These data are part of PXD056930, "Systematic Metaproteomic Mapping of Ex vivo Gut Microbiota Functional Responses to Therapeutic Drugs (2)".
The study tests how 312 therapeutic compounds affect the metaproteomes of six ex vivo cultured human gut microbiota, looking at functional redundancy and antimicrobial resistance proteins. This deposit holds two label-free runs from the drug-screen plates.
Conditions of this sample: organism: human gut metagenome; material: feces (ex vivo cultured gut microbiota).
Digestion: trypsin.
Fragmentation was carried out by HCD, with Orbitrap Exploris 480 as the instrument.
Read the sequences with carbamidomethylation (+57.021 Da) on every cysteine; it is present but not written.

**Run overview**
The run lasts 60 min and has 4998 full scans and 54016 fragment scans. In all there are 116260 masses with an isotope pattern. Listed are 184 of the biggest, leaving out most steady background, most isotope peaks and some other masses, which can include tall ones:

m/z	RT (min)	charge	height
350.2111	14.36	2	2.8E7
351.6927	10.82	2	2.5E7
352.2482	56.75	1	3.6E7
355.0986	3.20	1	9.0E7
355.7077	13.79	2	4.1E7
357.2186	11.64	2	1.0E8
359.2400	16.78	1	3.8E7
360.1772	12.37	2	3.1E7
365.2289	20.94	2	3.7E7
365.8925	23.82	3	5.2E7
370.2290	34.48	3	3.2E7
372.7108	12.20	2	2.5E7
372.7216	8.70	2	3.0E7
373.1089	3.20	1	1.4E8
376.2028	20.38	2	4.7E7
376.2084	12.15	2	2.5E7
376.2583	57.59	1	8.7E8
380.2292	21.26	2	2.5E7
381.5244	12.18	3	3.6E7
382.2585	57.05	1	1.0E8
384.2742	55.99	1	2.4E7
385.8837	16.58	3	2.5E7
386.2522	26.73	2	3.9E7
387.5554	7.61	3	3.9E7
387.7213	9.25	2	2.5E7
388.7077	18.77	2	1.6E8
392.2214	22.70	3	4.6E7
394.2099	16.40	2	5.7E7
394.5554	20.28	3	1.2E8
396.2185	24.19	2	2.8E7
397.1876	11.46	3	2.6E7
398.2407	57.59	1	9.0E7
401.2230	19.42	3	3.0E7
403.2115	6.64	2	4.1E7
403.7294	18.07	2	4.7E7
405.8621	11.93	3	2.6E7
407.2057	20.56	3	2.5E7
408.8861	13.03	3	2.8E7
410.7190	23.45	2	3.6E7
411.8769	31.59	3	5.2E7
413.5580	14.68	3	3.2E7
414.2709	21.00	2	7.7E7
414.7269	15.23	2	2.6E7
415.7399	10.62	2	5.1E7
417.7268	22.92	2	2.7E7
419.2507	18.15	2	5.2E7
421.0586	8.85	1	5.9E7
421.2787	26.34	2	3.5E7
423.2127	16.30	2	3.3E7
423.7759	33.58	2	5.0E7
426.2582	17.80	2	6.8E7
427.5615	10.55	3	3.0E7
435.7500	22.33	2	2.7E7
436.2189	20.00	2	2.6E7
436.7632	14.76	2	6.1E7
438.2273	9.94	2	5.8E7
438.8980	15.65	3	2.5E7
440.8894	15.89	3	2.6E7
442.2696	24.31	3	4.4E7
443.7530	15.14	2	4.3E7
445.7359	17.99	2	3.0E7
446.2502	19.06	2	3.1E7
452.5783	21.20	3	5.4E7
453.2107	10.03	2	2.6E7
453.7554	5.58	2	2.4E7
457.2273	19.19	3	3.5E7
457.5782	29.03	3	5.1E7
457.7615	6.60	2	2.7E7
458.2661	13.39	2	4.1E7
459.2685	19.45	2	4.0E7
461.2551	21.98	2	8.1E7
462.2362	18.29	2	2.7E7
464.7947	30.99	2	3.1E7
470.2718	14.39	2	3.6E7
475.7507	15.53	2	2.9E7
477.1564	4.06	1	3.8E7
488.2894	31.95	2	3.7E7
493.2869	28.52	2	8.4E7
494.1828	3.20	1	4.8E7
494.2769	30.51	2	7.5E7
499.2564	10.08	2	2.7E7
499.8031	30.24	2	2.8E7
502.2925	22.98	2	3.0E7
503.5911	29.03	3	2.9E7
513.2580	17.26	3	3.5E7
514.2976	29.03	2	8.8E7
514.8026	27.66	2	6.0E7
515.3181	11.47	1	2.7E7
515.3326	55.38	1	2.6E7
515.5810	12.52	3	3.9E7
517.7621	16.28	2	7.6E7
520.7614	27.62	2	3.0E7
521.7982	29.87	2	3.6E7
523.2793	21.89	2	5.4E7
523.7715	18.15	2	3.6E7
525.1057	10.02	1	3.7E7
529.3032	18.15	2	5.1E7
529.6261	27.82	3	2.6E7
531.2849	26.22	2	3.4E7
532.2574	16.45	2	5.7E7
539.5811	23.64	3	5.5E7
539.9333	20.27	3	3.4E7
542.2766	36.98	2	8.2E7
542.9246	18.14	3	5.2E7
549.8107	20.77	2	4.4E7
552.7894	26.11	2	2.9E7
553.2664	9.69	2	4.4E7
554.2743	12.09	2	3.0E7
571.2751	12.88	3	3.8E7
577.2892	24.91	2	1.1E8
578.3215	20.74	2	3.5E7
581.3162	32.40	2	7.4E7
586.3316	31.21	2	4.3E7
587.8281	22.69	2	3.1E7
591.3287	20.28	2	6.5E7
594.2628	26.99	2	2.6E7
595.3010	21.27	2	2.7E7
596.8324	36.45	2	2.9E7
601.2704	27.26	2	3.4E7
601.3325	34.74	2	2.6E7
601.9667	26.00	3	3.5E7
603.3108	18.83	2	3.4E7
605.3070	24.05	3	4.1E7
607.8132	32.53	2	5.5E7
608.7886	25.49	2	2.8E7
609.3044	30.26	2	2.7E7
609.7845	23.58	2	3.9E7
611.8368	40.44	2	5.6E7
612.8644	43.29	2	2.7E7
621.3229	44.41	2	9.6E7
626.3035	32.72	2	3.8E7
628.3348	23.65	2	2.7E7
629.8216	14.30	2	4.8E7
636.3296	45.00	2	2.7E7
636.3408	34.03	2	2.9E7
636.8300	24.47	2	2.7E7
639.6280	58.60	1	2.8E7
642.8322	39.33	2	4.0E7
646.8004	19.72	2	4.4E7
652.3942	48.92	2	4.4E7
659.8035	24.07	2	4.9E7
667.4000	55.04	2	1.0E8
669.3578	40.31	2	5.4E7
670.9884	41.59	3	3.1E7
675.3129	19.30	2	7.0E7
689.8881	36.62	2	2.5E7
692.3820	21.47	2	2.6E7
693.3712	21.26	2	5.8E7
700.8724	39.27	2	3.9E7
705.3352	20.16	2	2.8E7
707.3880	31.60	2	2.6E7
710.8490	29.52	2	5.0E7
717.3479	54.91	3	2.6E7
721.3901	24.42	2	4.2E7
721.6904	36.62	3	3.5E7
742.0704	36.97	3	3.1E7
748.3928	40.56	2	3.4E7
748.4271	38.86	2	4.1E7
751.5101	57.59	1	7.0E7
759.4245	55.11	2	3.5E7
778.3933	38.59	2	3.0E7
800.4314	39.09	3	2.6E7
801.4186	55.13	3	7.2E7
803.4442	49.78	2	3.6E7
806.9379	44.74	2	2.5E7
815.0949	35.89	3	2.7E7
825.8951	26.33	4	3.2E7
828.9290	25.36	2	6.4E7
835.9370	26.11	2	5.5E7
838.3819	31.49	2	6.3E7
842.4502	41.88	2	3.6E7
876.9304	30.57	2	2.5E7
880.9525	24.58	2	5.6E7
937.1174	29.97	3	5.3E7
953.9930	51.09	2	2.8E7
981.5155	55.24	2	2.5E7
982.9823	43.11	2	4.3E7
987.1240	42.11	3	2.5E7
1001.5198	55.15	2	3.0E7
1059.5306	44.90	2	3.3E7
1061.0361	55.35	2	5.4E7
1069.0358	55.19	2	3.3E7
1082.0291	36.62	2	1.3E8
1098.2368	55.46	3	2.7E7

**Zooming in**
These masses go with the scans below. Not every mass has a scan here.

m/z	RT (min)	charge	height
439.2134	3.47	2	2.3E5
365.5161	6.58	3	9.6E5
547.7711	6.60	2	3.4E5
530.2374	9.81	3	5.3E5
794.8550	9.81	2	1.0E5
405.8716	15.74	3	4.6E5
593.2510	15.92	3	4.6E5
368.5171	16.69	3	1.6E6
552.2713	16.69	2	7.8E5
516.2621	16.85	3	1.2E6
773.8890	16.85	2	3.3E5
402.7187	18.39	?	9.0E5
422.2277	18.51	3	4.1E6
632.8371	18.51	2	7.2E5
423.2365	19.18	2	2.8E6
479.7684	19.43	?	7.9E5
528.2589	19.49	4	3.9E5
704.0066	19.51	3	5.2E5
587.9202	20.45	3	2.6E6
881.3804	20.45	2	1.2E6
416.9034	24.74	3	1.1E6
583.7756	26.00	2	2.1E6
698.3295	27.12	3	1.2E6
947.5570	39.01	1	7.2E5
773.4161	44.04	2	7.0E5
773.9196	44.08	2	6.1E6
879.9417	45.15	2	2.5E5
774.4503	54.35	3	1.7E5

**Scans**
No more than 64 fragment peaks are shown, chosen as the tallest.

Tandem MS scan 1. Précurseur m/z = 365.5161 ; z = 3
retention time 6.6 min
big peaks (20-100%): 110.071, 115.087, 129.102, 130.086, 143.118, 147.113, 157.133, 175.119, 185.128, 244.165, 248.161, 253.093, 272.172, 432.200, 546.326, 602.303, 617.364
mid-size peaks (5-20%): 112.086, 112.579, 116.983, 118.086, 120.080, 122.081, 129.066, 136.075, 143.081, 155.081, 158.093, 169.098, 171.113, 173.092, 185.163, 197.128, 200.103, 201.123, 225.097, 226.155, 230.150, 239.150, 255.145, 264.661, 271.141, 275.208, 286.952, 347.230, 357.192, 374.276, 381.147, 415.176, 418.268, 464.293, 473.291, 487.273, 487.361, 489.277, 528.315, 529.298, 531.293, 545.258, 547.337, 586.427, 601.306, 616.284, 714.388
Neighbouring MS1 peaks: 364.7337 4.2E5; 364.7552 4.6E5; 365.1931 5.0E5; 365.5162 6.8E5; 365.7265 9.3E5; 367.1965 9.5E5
Annotation: 175.119 y1; 272.172 y2; 601.306 y5; 714.388 y6; 129.066 b2; 381.147 b4; 158.093 y1-NH3; 255.145 y2-NH3; 110.071 immonium H; 112.086 immonium R-NH3
Top candidate: GADHINNTPR, probability 0.99

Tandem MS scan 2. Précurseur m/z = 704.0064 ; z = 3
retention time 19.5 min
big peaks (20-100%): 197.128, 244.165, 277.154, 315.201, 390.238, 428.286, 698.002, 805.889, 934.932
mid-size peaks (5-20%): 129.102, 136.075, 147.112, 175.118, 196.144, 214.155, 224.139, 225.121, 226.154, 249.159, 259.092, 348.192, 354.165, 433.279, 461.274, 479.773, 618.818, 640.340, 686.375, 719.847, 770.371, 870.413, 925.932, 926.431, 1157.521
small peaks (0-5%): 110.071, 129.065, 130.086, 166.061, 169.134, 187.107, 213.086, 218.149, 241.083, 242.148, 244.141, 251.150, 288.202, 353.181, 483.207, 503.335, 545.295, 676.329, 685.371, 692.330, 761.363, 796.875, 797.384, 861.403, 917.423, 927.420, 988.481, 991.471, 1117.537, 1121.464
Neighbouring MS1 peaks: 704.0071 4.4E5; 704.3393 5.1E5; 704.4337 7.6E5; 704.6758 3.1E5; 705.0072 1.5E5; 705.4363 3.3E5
Annotation: 175.118 y1; 479.773 y7^2+; 618.818 y9^2+; 676.329 y10^2+; 719.847 y11^2+; 770.371 y12^2+; 805.889 y13^2+; 870.413 y14^2+; 934.932 y15^2+; 991.471 y16^2+; 242.148 b2; 761.363 y12-H2O^2+; 797.384 y13-NH3^2+; 861.403 y14-H2O^2+; 925.932 y15-H2O^2+; 224.139 b2-H2O; 225.121 b2-NH3; 353.181 b3-H2O; 354.165 b3-NH3; 483.207 b4-NH3; 214.155 a2; 698.002 precursor-H2O^3+; 136.075 immonium Y; 926.431 y15-H2O^2+ M+1
Top candidate: QIEEATSDYDREKLQER, probability 0.99

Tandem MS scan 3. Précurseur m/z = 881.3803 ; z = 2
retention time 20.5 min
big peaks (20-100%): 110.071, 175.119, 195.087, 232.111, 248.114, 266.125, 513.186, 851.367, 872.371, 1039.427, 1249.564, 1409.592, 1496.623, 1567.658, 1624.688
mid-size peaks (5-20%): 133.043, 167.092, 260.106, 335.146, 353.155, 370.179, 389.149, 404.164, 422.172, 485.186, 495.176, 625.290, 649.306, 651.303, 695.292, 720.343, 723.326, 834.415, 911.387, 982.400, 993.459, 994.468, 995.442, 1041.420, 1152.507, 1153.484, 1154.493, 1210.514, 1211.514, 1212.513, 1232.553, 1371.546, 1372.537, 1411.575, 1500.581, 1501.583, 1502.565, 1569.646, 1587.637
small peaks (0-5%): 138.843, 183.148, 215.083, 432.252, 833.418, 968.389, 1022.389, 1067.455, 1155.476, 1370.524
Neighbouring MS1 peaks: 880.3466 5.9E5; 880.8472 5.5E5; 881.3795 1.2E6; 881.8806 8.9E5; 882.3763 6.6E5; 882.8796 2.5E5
Annotation: 175.119 y1; 851.367 y8; 982.400 y9; 1039.427 y10; 1152.507 y11; 1249.564 y12; 625.290 y12^2+; 1409.592 y13; 1496.623 y14; 1567.658 y15; 1624.688 y16; 195.087 b2; 266.125 b3; 353.155 b4; 513.186 b5; 723.326 b7; 911.387 b9; 968.389 b10; 1067.455 b11; 1154.493 b12; 1587.637 b16; 1022.389 y10-NH3; 1232.553 y12-NH3; 248.114 b3-H2O; 335.146 b4-H2O; 495.176 b5-H2O; 1569.646 b16-H2O; 167.092 a2; 872.371 precursor-H2O^2+; 110.071 immonium H; 133.043 immonium C(cam)
Top candidate: HGASCPIGMGVSCSADR, probability 0.99
Probably mixed in: CVECGCCIAGCGTVR, 2+, precursor 879.84. Ions: 260.106 b2; 389.149 b3; 432.252 y4; 649.306 y6; 720.343 y7; 993.459 y9; 1153.484 y10; 1210.514 y11

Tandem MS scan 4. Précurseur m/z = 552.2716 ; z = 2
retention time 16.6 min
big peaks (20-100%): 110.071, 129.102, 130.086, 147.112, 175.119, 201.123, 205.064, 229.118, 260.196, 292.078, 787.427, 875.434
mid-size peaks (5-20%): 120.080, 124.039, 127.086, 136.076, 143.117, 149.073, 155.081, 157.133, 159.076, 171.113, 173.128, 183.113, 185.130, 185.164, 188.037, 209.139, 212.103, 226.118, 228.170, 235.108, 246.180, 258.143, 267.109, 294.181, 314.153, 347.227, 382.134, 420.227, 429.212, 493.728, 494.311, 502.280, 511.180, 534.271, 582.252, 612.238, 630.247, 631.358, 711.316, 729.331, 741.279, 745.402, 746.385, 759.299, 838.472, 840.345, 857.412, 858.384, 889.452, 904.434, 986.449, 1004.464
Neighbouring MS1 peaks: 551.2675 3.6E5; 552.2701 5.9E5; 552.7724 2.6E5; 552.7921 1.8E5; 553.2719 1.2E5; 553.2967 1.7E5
Annotation: 147.112 y1; 246.180 y2; 347.227 y3; 631.358 y5; 746.385 y6; 875.434 y7; 1004.464 y8; 229.118 b2; 129.102 y1-H2O; 130.086 y1-NH3; 228.170 y2-H2O; 857.412 y7-H2O; 858.384 y7-NH3; 429.212 y7-H2O^2+; 986.449 y8-H2O; 493.728 y8-H2O^2+; 840.345 b7-H2O; 201.123 a2; 382.134 internal-EDH; 511.180 internal-EEDH; 110.071 immonium H; 120.080 immonium F
Top candidate: VEEDHFTVK, probability 0.99

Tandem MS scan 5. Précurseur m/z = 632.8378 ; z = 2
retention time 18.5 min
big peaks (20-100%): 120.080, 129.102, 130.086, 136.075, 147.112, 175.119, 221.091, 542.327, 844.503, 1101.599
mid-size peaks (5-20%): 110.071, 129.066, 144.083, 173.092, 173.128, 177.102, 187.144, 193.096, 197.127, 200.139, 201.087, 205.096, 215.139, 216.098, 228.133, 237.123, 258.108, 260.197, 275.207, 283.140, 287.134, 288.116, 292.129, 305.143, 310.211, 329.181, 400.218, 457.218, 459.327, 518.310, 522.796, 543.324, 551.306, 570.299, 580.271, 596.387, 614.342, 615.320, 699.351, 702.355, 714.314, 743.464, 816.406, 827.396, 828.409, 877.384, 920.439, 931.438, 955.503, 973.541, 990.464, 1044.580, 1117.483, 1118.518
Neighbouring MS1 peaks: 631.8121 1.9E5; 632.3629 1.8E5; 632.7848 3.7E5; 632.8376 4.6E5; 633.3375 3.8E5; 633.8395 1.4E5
Annotation: 147.112 y1; 275.207 y2; 459.327 y4; 596.387 y5; 743.464 y6; 844.503 y7; 973.541 y8; 1044.580 y9; 522.796 y9^2+; 1101.599 y10; 551.306 y10^2+; 221.091 b2; 292.129 b3; 877.384 b8; 990.464 b9; 129.102 y1-H2O; 130.086 y1-NH3; 193.096 a2; 129.066 internal-GA; 173.092 internal-AE-CO; 201.087 internal-AE; 258.108 internal-GAE; 457.218 internal-TFHA; 110.071 immonium H; 120.080 immonium F; 136.075 immonium Y
Top candidate: YGAETFHALKK, probability 0.99

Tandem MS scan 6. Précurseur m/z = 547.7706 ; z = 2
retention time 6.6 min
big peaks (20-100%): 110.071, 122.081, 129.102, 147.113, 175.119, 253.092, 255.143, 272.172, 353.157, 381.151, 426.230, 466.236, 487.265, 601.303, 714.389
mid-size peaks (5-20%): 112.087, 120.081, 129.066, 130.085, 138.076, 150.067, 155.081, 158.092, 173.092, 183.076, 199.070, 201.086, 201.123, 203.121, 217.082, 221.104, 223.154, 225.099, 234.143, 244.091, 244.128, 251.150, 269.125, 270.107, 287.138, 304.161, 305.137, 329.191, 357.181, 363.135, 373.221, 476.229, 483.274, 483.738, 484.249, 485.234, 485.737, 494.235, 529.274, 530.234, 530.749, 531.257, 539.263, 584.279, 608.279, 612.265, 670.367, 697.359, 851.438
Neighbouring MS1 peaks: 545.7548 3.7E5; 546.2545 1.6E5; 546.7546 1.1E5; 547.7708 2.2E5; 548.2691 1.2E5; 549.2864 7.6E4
The same neutral mass as scan 1, at another charge and at about the same time. Shared peaks include that scan's b2, b4, y1, y2, y5 and y6.
Annotation: 175.119 y1; 272.172 y2; 373.221 y3; 487.265 y4; 601.303 y5; 714.389 y6; 851.438 y7; 426.230 y7^2+; 483.738 y8^2+; 129.066 b2; 244.091 b3; 381.151 b4; 494.235 b5; 608.279 b6; 158.092 y1-NH3; 255.143 y2-NH3; 584.279 y5-NH3; 697.359 y6-NH3; 476.229 b5-H2O; 353.157 a4; 539.263 precursor-NH3^2+; 223.154 internal-HI-CO; 225.099 internal-DH-CO; 251.150 internal-HI; 253.092 internal-DH; 110.071 immonium H; 112.087 immonium R-NH3
Top candidate: GADHINNTPR, probability 0.99

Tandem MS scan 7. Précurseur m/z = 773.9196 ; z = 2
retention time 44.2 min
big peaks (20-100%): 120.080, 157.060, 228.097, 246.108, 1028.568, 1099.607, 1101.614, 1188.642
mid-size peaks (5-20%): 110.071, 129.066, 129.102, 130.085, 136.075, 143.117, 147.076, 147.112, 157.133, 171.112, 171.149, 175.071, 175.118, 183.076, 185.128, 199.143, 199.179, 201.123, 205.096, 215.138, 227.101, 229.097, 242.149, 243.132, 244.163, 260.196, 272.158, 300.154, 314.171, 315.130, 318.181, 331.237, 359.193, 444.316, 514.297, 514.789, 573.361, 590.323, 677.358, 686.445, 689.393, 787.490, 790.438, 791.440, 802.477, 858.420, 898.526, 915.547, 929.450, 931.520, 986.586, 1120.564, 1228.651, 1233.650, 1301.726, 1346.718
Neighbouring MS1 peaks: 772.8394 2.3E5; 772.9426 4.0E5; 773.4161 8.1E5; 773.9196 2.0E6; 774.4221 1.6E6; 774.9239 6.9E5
Annotation: 175.118 y1; 590.323 y6; 689.393 y7; 802.477 y8; 931.520 y9; 1028.568 y10; 514.789 y10^2+; 1099.607 y11; 1228.651 y12; 205.096 b2; 318.181 b3; 300.154 internal-GLE; 314.171 internal-LEA; 359.193 internal-TSVA; 120.080 immonium F
Top candidate: FGLEAPEIVTSVAGR as its M+1 isotope, probability 0.99

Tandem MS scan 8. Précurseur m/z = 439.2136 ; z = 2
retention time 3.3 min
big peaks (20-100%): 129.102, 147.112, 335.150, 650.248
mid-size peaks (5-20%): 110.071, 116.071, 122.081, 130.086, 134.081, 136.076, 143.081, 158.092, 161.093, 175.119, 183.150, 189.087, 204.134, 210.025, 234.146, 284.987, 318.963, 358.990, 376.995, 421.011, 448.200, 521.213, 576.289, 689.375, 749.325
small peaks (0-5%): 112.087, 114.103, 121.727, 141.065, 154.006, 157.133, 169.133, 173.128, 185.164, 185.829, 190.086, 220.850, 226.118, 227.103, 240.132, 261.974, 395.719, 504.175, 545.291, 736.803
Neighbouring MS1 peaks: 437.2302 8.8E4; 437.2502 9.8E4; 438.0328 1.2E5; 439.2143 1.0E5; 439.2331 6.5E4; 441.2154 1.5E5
Annotation: 175.119 y1; 335.150 y2; 521.213 y4; 650.248 y5; 749.325 y6; 158.092 y1-NH3; 112.087 immonium R-NH3
Top candidate: KVEADCR, probability 0.90

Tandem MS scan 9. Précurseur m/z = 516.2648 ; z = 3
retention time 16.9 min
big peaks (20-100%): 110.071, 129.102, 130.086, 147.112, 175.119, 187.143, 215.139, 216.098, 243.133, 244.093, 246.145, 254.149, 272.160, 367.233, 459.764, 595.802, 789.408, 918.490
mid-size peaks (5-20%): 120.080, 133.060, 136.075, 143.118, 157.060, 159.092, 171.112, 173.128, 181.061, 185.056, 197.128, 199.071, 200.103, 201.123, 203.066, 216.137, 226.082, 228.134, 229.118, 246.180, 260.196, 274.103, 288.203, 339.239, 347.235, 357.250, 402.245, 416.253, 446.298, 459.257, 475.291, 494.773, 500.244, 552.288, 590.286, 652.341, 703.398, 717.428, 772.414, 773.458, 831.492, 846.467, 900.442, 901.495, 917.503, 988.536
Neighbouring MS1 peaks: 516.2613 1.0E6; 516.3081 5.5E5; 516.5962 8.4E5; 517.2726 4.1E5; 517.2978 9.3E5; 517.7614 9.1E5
Annotation: 147.112 y1; 246.180 y2; 475.291 y5; 717.428 y7; 846.467 y8; 917.503 y9; 459.257 y9^2+; 988.536 y10; 494.773 y10^2+; 552.288 y11^2+; 595.802 y12^2+; 652.341 y13^2+; 244.093 b2; 129.102 y1-H2O; 130.086 y1-NH3; 201.123 y4-NH3^2+; 226.082 b2-H2O; 216.098 a2; 254.149 internal-TAV-H2O; 272.160 internal-TAV; 274.103 internal-SDA
Top candidate: NELSDAAENKGTAVK, probability 0.99

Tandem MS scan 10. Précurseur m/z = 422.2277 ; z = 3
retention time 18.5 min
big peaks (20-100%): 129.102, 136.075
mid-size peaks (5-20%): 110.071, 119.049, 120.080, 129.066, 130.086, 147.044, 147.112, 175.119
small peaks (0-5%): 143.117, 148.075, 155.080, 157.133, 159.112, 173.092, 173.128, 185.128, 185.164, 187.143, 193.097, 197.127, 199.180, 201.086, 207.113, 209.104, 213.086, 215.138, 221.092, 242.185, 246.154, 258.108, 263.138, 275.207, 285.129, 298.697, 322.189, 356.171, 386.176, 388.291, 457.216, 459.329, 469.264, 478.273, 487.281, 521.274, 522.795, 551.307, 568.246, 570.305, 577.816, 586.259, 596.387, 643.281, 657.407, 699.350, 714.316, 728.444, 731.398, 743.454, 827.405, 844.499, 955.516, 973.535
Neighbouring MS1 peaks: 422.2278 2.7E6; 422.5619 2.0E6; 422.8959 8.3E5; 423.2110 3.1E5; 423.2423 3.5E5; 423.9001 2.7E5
Same neutral mass as scan 5, at another charge and at about the same time. The peaks in common include scan 5's y2, y4, y5, y6, y7, y8, y9^2+ and y10^2+.
Annotation: 147.112 y1; 275.207 y2; 388.291 y3; 459.329 y4; 596.387 y5; 298.697 y5^2+; 743.454 y6; 844.499 y7; 973.535 y8; 487.281 y8^2+; 522.795 y9^2+; 551.307 y10^2+; 221.092 b2; 129.102 y1-H2O; 130.086 y1-NH3; 478.273 y8-H2O^2+; 193.097 a2; 129.066 internal-GA; 157.133 internal-AL-CO; 173.092 internal-AE-CO; 185.128 internal-AL; 201.086 internal-AE; 209.104 internal-HA; 242.185 internal-LK; 258.108 internal-GAE; 322.189 internal-HAL; 356.171 internal-FHA; 457.216 internal-TFHA; 110.071 immonium H; 120.080 immonium F; 136.075 immonium Y
Top candidate: YGAETFHALKK, probability 0.99

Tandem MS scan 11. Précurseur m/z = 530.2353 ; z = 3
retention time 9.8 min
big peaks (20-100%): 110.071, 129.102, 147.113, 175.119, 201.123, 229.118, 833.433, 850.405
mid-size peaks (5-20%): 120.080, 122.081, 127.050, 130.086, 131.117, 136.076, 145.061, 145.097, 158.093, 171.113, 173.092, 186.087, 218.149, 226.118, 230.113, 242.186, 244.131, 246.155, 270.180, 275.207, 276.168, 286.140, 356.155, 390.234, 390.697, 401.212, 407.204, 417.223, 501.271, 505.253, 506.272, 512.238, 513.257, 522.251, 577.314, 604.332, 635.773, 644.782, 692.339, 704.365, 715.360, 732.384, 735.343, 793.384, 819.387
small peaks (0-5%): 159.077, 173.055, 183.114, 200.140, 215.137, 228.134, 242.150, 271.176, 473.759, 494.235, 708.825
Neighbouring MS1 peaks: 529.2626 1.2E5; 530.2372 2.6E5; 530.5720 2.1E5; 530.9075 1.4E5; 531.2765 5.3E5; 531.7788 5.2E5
Annotation: 175.119 y1; 276.168 y2; 407.204 y3; 506.272 y4; 577.314 y5; 692.339 y6; 793.384 y7; 850.405 y8; 494.235 y9^2+; 644.782 y12^2+; 708.825 y13^2+; 173.055 b2; 158.093 y1-NH3; 635.773 y12-H2O^2+; 145.061 a2; 286.140 internal-DAV; 110.071 immonium H
Top candidate: GDKEDGHGTDAVMTR, probability 0.90

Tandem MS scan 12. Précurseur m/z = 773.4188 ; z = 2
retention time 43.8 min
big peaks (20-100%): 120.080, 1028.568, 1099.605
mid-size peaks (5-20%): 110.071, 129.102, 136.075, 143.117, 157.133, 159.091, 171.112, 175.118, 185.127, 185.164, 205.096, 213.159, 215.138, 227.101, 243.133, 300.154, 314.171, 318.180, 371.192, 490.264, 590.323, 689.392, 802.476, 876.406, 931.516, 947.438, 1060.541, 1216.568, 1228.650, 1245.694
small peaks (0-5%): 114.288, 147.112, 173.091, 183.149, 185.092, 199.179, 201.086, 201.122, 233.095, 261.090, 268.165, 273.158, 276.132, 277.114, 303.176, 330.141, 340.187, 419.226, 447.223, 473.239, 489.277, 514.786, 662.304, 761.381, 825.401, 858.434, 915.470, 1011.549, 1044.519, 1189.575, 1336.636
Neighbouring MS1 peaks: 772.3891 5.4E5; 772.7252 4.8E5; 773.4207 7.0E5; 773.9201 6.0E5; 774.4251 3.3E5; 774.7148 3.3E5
Annotation: 175.118 y1; 303.176 y3; 489.277 y5; 590.323 y6; 689.392 y7; 802.476 y8; 931.516 y9; 1028.568 y10; 514.786 y10^2+; 1099.605 y11; 1228.650 y12; 205.096 b2; 318.180 b3; 447.223 b4; 1011.549 y10-NH3; 419.226 a4; 143.117 internal-GL-CO; 171.112 internal-GL; 173.091 internal-EA-CO; 185.164 internal-IV-CO; 201.086 internal-EA; 201.122 internal-VT; 213.159 internal-IV; 215.138 internal-LE-CO; 227.101 internal-PE; 243.133 internal-LE; 300.154 internal-GLE; 314.171 internal-LEA; 340.187 internal-PEI; 371.192 internal-GLEA; 120.080 immonium F
Top candidate: FGLEAPEIVTSVAGR, probability 0.99

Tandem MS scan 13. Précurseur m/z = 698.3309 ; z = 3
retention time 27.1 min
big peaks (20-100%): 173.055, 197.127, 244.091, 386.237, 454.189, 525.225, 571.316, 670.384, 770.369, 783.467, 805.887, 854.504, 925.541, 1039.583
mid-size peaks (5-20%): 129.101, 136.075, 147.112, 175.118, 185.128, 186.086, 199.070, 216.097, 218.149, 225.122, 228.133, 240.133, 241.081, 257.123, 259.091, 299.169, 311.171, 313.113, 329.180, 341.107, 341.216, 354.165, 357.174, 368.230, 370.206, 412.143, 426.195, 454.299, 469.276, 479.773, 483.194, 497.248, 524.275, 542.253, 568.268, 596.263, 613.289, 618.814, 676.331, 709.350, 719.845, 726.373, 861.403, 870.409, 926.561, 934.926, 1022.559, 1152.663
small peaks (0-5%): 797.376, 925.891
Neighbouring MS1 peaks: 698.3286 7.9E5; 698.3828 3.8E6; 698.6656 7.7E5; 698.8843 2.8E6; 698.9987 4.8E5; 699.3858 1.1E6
Against scan 2, the neutral mass is about 17.03 Da lighter. Recurring here: that scan's y7^2+, y9^2+, y10^2+, y11^2+, y12^2+, y13^2+, y14^2+ and y15^2+. Shifted by that mass: scan 2's b2 to 225.122.
Annotation: 175.118 y1; 479.773 y7^2+; 618.814 y9^2+; 676.331 y10^2+; 719.845 y11^2+; 770.369 y12^2+; 805.887 y13^2+; 870.409 y14^2+; 934.926 y15^2+; 225.122 b2; 354.165 b3; 797.376 y13-NH3^2+; 861.403 y14-H2O^2+; 197.127 a2; 136.075 immonium Y
Top candidate: (pyro)-QIEEATSDYDREKLQER, probability 0.99

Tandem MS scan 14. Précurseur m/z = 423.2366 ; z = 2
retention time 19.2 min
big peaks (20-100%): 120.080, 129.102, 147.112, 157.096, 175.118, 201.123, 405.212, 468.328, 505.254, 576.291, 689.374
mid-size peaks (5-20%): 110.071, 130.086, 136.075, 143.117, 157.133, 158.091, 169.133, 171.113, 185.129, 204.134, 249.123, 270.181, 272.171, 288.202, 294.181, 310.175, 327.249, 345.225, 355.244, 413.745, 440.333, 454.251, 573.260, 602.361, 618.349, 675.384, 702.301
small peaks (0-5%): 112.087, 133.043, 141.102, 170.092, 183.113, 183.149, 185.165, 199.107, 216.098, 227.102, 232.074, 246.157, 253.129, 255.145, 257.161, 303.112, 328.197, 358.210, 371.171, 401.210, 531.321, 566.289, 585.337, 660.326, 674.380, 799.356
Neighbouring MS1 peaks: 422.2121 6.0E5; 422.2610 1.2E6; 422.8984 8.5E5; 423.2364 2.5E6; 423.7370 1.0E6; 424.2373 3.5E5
Annotation: 175.118 y1; 345.225 y3; 505.254 y4; 253.129 y4^2+; 576.291 y5; 689.374 y6; 157.096 b2; 270.181 b3; 158.091 y1-NH3; 257.161 y2-NH3; 328.197 y3-NH3; 129.102 a2; 143.117 internal-AV-CO; 157.133 internal-LA-CO; 171.113 internal-AV; 185.129 internal-LA; 232.074 internal-AC; 303.112 internal-ACA; 112.087 immonium R-NH3; 133.043 immonium C(cam)
Top candidate: GVLACAVR, probability 0.80 or anything else, probability 0.20
Probably mixed in: RVVLPEGDEPR, 3+, precursor 422.90. Ions: 272.171 y2; 355.244 b3; 401.210 y3; 468.328 b4; 573.260 y5; 702.301 y6; 799.356 y7

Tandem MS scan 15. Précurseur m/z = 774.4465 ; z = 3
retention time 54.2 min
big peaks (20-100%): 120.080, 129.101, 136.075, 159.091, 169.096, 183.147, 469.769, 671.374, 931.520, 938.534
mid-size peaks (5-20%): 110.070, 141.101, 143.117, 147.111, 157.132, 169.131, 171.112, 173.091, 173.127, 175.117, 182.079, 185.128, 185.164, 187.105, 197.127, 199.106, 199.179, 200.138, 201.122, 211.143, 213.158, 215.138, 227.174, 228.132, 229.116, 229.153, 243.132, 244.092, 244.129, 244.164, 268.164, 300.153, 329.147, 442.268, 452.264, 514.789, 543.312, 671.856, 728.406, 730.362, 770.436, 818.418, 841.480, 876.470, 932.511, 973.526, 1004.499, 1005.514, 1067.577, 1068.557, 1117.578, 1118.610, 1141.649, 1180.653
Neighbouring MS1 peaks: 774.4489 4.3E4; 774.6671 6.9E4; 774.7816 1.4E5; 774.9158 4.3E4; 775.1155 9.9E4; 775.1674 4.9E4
Annotation: 229.153 y2; 841.480 y8; 938.534 y9; 469.769 y9^2+; 1067.577 y10; 1180.653 y11; 201.122 b2; 671.374 b6; 931.520 b8; 514.789 b9^2+; 1141.649 b10; 211.143 y2-H2O; 173.127 a2; 268.164 internal-PAV; 120.080 immonium F
Top candidate: ISNLKDFLPILEPAVQTGRPL, probability 0.90

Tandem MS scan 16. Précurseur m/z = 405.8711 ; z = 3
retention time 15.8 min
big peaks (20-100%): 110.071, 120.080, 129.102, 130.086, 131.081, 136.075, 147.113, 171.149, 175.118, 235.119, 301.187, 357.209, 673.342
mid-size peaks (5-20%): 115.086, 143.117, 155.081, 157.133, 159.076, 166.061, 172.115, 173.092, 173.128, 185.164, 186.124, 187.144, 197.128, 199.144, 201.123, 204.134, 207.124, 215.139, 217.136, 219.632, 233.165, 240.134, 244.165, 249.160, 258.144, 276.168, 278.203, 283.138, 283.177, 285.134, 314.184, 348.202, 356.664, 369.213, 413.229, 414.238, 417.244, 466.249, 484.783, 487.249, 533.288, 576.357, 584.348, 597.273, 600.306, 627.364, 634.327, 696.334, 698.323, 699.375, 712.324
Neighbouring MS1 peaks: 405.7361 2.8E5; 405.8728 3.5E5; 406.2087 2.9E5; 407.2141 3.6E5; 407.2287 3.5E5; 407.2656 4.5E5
Annotation: 147.113 y1; 712.324 y6; 356.664 y6^2+; 199.144 b2; 357.209 b4; 129.102 y1-H2O; 130.086 y1-NH3; 171.149 a2; 240.134 internal-VGT-H2O; 258.144 internal-VGT; 110.071 immonium H; 120.080 immonium F
Top candidate: VVGTFPEDSHK, probability 0.90

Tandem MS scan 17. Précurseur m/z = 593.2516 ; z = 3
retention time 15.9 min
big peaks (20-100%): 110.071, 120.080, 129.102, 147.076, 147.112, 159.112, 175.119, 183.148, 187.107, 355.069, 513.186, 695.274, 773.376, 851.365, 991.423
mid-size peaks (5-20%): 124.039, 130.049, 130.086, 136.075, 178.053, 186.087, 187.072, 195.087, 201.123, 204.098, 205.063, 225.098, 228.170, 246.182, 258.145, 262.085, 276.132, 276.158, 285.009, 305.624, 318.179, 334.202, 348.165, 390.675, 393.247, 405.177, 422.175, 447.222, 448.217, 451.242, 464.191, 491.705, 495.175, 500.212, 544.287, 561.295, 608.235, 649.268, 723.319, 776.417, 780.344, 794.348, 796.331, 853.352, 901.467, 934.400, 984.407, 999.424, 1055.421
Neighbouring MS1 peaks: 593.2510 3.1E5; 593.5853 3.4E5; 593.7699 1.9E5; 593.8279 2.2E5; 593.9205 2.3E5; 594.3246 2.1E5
Against scan 3, the neutral mass is about 15.99 Da heavier. The peaks in common include scan 3's b2, b5, b7, y1 and y8. Moved by the same mass: that scan's y10 to 1055.421.
Annotation: 175.119 y1; 448.217 y4; 608.235 y5; 695.274 y6; 794.348 y7; 851.365 y8; 1055.421 y10; 195.087 b2; 513.186 b5; 305.624 b6^2+; 723.319 b7; 780.344 b8; 390.675 b8^2+; 464.191 b9^2+; 984.407 b10; 934.400 y9-CH4SO; 991.423 y10-CH4SO; 495.175 b5-H2O; 262.085 internal-GM(ox)G; 110.071 immonium H
Top candidate: HGASCPIGM(ox)GVSCSADR, probability 0.99

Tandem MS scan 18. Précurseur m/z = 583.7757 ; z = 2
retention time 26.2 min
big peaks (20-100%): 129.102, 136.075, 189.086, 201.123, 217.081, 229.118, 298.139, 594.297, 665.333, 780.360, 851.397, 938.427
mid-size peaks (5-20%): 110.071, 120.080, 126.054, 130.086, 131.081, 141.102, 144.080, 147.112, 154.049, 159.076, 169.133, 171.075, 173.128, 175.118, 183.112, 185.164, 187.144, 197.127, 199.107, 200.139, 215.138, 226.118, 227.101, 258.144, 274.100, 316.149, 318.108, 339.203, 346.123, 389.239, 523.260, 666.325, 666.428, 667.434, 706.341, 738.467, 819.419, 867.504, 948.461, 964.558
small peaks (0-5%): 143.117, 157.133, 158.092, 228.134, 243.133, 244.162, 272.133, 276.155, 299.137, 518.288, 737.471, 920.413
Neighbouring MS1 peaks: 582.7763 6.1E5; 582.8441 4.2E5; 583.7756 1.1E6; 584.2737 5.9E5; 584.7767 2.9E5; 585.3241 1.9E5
Annotation: 175.118 y1; 523.260 y4; 594.297 y5; 665.333 y6; 780.360 y7; 851.397 y8; 938.427 y9; 229.118 b2; 316.149 b3; 158.092 y1-NH3; 272.133 y2-NH3; 920.413 y9-H2O; 298.139 b3-H2O; 201.123 a2; 131.081 internal-SA-CO; 159.076 internal-SA; 274.100 internal-SAD; 120.080 immonium F
Top candidate: DLSADAASFNR, probability 0.99

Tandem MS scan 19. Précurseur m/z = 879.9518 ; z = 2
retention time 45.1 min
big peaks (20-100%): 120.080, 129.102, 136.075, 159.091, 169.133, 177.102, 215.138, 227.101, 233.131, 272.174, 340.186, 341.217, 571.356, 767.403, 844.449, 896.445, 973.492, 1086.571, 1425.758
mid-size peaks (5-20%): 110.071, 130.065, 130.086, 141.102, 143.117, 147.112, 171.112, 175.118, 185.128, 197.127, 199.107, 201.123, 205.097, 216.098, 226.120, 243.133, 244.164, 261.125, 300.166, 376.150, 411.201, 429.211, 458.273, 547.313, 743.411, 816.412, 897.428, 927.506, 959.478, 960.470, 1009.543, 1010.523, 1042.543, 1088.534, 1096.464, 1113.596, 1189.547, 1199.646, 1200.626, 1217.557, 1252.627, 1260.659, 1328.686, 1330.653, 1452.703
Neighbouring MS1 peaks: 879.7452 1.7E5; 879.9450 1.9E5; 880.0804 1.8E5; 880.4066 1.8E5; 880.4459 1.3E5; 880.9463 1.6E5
Annotation: 175.118 y1; 458.273 y4; 571.356 y5; 743.411 y7; 844.449 y8; 973.492 y9; 1086.571 y10; 1199.646 y11; 1328.686 y12; 1425.758 y13; 205.097 b2; 897.428 b8-H2O; 177.102 a2; 340.186 internal-PEL; 120.080 immonium F
Top candidate: GFEPELLETGDLPSVR, probability 0.99
Probably mixed in: ELWIEEGDFAEVPPK, 2+, precursor 879.93. Ions: 147.112 y1; 243.133 b2; 244.164 y2; 341.217 y3; 429.211 b3; 959.478 y9; 1217.557 y11; 1330.653 y12

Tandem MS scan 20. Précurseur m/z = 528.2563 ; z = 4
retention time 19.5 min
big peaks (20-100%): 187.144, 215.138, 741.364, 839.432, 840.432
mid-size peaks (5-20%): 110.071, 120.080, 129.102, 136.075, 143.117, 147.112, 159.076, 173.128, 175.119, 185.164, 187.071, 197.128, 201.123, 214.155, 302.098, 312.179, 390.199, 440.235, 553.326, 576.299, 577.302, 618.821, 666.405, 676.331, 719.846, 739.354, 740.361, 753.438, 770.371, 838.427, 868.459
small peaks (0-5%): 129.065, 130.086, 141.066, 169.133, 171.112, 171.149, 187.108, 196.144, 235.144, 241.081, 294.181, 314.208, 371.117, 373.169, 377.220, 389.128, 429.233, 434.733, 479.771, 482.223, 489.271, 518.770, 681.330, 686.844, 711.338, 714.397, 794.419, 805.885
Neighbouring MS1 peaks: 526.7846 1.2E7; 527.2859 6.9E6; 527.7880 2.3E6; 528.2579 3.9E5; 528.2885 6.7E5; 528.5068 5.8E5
The same neutral mass as scan 2, at another charge and at about the same time. The peaks in common include that scan's y1, y7^2+, y9^2+, y10^2+, y11^2+, y12^2+ and y13^2+.
Annotation: 175.119 y1; 479.771 y7^2+; 618.821 y9^2+; 676.331 y10^2+; 719.846 y11^2+; 770.371 y12^2+; 805.885 y13^2+; 711.338 y11-NH3^2+; 482.223 b4-H2O; 214.155 a2; 136.075 immonium Y
Top candidate: QIEEATSDYDREKLQER, probability 0.90
Probably mixed in: DADSLLQHR, 2+, precursor 527.77. Ions: 187.071 b2; 302.098 b3; 312.179 y2; 389.128 b4; 440.235 y3; 666.405 y5; 753.438 y6; 868.459 y7

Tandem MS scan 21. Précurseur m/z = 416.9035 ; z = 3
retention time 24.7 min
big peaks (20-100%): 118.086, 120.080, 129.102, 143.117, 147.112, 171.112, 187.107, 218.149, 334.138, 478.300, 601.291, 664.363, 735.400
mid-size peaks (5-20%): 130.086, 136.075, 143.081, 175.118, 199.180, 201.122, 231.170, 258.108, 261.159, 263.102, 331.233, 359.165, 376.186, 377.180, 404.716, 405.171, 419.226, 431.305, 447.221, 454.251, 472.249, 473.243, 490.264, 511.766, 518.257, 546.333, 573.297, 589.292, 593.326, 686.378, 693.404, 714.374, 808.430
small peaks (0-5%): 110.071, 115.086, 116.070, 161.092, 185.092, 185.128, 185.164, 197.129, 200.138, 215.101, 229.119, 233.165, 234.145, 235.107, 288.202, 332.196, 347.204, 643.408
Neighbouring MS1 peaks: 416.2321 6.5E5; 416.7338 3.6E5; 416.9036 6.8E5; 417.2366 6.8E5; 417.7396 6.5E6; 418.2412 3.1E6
Annotation: 175.118 y1; 431.305 y3; 546.333 y4; 693.404 y5; 347.204 y5^2+; 808.430 y6; 404.716 y6^2+; 454.251 y7^2+; 511.766 y8^2+; 199.180 a2; 120.080 immonium F
Top candidate: LLDVDFDKKR, probability 0.90

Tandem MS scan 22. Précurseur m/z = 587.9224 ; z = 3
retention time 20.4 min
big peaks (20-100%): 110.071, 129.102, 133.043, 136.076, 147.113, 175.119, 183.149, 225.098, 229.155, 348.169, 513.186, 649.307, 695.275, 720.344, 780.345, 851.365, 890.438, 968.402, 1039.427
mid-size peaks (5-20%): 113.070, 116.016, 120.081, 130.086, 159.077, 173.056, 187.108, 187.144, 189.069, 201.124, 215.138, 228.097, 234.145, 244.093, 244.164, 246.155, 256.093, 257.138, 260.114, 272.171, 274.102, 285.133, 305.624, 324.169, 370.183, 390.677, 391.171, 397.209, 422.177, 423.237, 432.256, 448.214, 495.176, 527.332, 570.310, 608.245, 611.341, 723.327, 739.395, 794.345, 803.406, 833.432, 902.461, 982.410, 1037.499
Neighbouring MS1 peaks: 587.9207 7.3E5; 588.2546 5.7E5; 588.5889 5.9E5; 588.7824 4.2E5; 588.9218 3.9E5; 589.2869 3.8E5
The same neutral mass as scan 3, in a different charge state and at about the same time. The peaks in common include scan 3's b5, b7, b10, y1, y8, y9 and y10.
Annotation: 175.119 y1; 448.214 y4; 608.245 y5; 695.275 y6; 794.345 y7; 851.365 y8; 982.410 y9; 1039.427 y10; 513.186 b5; 305.624 b6^2+; 723.327 b7; 780.345 b8; 390.677 b8^2+; 968.402 b10; 495.176 b5-H2O; 159.077 internal-AS; 187.108 internal-VS; 189.069 internal-GM; 256.093 internal-SAD-H2O; 274.102 internal-SAD; 110.071 immonium H; 133.043 immonium C(cam)
Top candidate: HGASCPIGMGVSCSADR, probability 0.99
Probably mixed in: CVECGCCIAGCGTVR, 3+, precursor 586.90. Ions: 432.256 y4; 649.307 y6; 720.344 y7; 833.432 y8

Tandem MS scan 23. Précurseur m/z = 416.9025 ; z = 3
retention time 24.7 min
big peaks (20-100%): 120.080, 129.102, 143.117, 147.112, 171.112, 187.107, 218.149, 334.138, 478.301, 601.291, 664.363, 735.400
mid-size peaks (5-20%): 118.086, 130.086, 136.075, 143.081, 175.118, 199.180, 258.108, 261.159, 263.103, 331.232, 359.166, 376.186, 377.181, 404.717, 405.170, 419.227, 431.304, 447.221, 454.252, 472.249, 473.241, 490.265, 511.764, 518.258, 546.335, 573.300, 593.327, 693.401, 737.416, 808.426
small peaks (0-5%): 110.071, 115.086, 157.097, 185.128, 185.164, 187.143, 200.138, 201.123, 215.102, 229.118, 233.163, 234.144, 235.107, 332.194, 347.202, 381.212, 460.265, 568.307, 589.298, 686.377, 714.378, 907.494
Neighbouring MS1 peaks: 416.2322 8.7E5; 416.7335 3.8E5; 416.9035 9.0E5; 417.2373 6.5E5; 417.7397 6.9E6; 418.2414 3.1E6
The same precursor as scan 21 and at about the same time. Recurring here: that scan's y3, y4, y5, y5^2+, y6, y6^2+, y7^2+ and y8^2+.
Annotation: 175.118 y1; 431.304 y3; 546.335 y4; 693.401 y5; 347.202 y5^2+; 808.426 y6; 404.717 y6^2+; 907.494 y7; 454.252 y7^2+; 511.764 y8^2+; 568.307 y9^2+; 199.180 a2; 120.080 immonium F
Top candidate: LLDVDFDKKR, probability 0.90

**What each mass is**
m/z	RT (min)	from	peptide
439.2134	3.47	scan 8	KVEADCR
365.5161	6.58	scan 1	GADHINNTPR
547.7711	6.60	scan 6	GADHINNTPR
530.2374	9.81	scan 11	GDKEDGHGTDAVMTR
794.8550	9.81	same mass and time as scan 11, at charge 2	GDKEDGHGTDAVMTR
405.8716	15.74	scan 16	VVGTFPEDSHK
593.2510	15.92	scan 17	HGASCPIGM(ox)GVSCSADR
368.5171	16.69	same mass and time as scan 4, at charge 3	VEEDHFTVK
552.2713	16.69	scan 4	VEEDHFTVK
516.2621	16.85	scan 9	NELSDAAENKGTAVK
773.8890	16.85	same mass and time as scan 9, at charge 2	NELSDAAENKGTAVK
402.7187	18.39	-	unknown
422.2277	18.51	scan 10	YGAETFHALKK
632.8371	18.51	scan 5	YGAETFHALKK
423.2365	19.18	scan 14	GVLACAVR (uncertain)
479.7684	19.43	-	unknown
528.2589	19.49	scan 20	QIEEATSDYDREKLQER
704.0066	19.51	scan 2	QIEEATSDYDREKLQER
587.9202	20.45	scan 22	HGASCPIGMGVSCSADR
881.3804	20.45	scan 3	HGASCPIGMGVSCSADR
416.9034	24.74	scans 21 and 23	LLDVDFDKKR
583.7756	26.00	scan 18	DLSADAASFNR
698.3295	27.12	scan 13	(pyro)-QIEEATSDYDREKLQER
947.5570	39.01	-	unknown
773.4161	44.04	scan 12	FGLEAPEIVTSVAGR
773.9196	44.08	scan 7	FGLEAPEIVTSVAGR as its M+1 isotope
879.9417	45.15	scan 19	GFEPELLETGDLPSVR
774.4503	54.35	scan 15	ISNLKDFLPILEPAVQTGRPL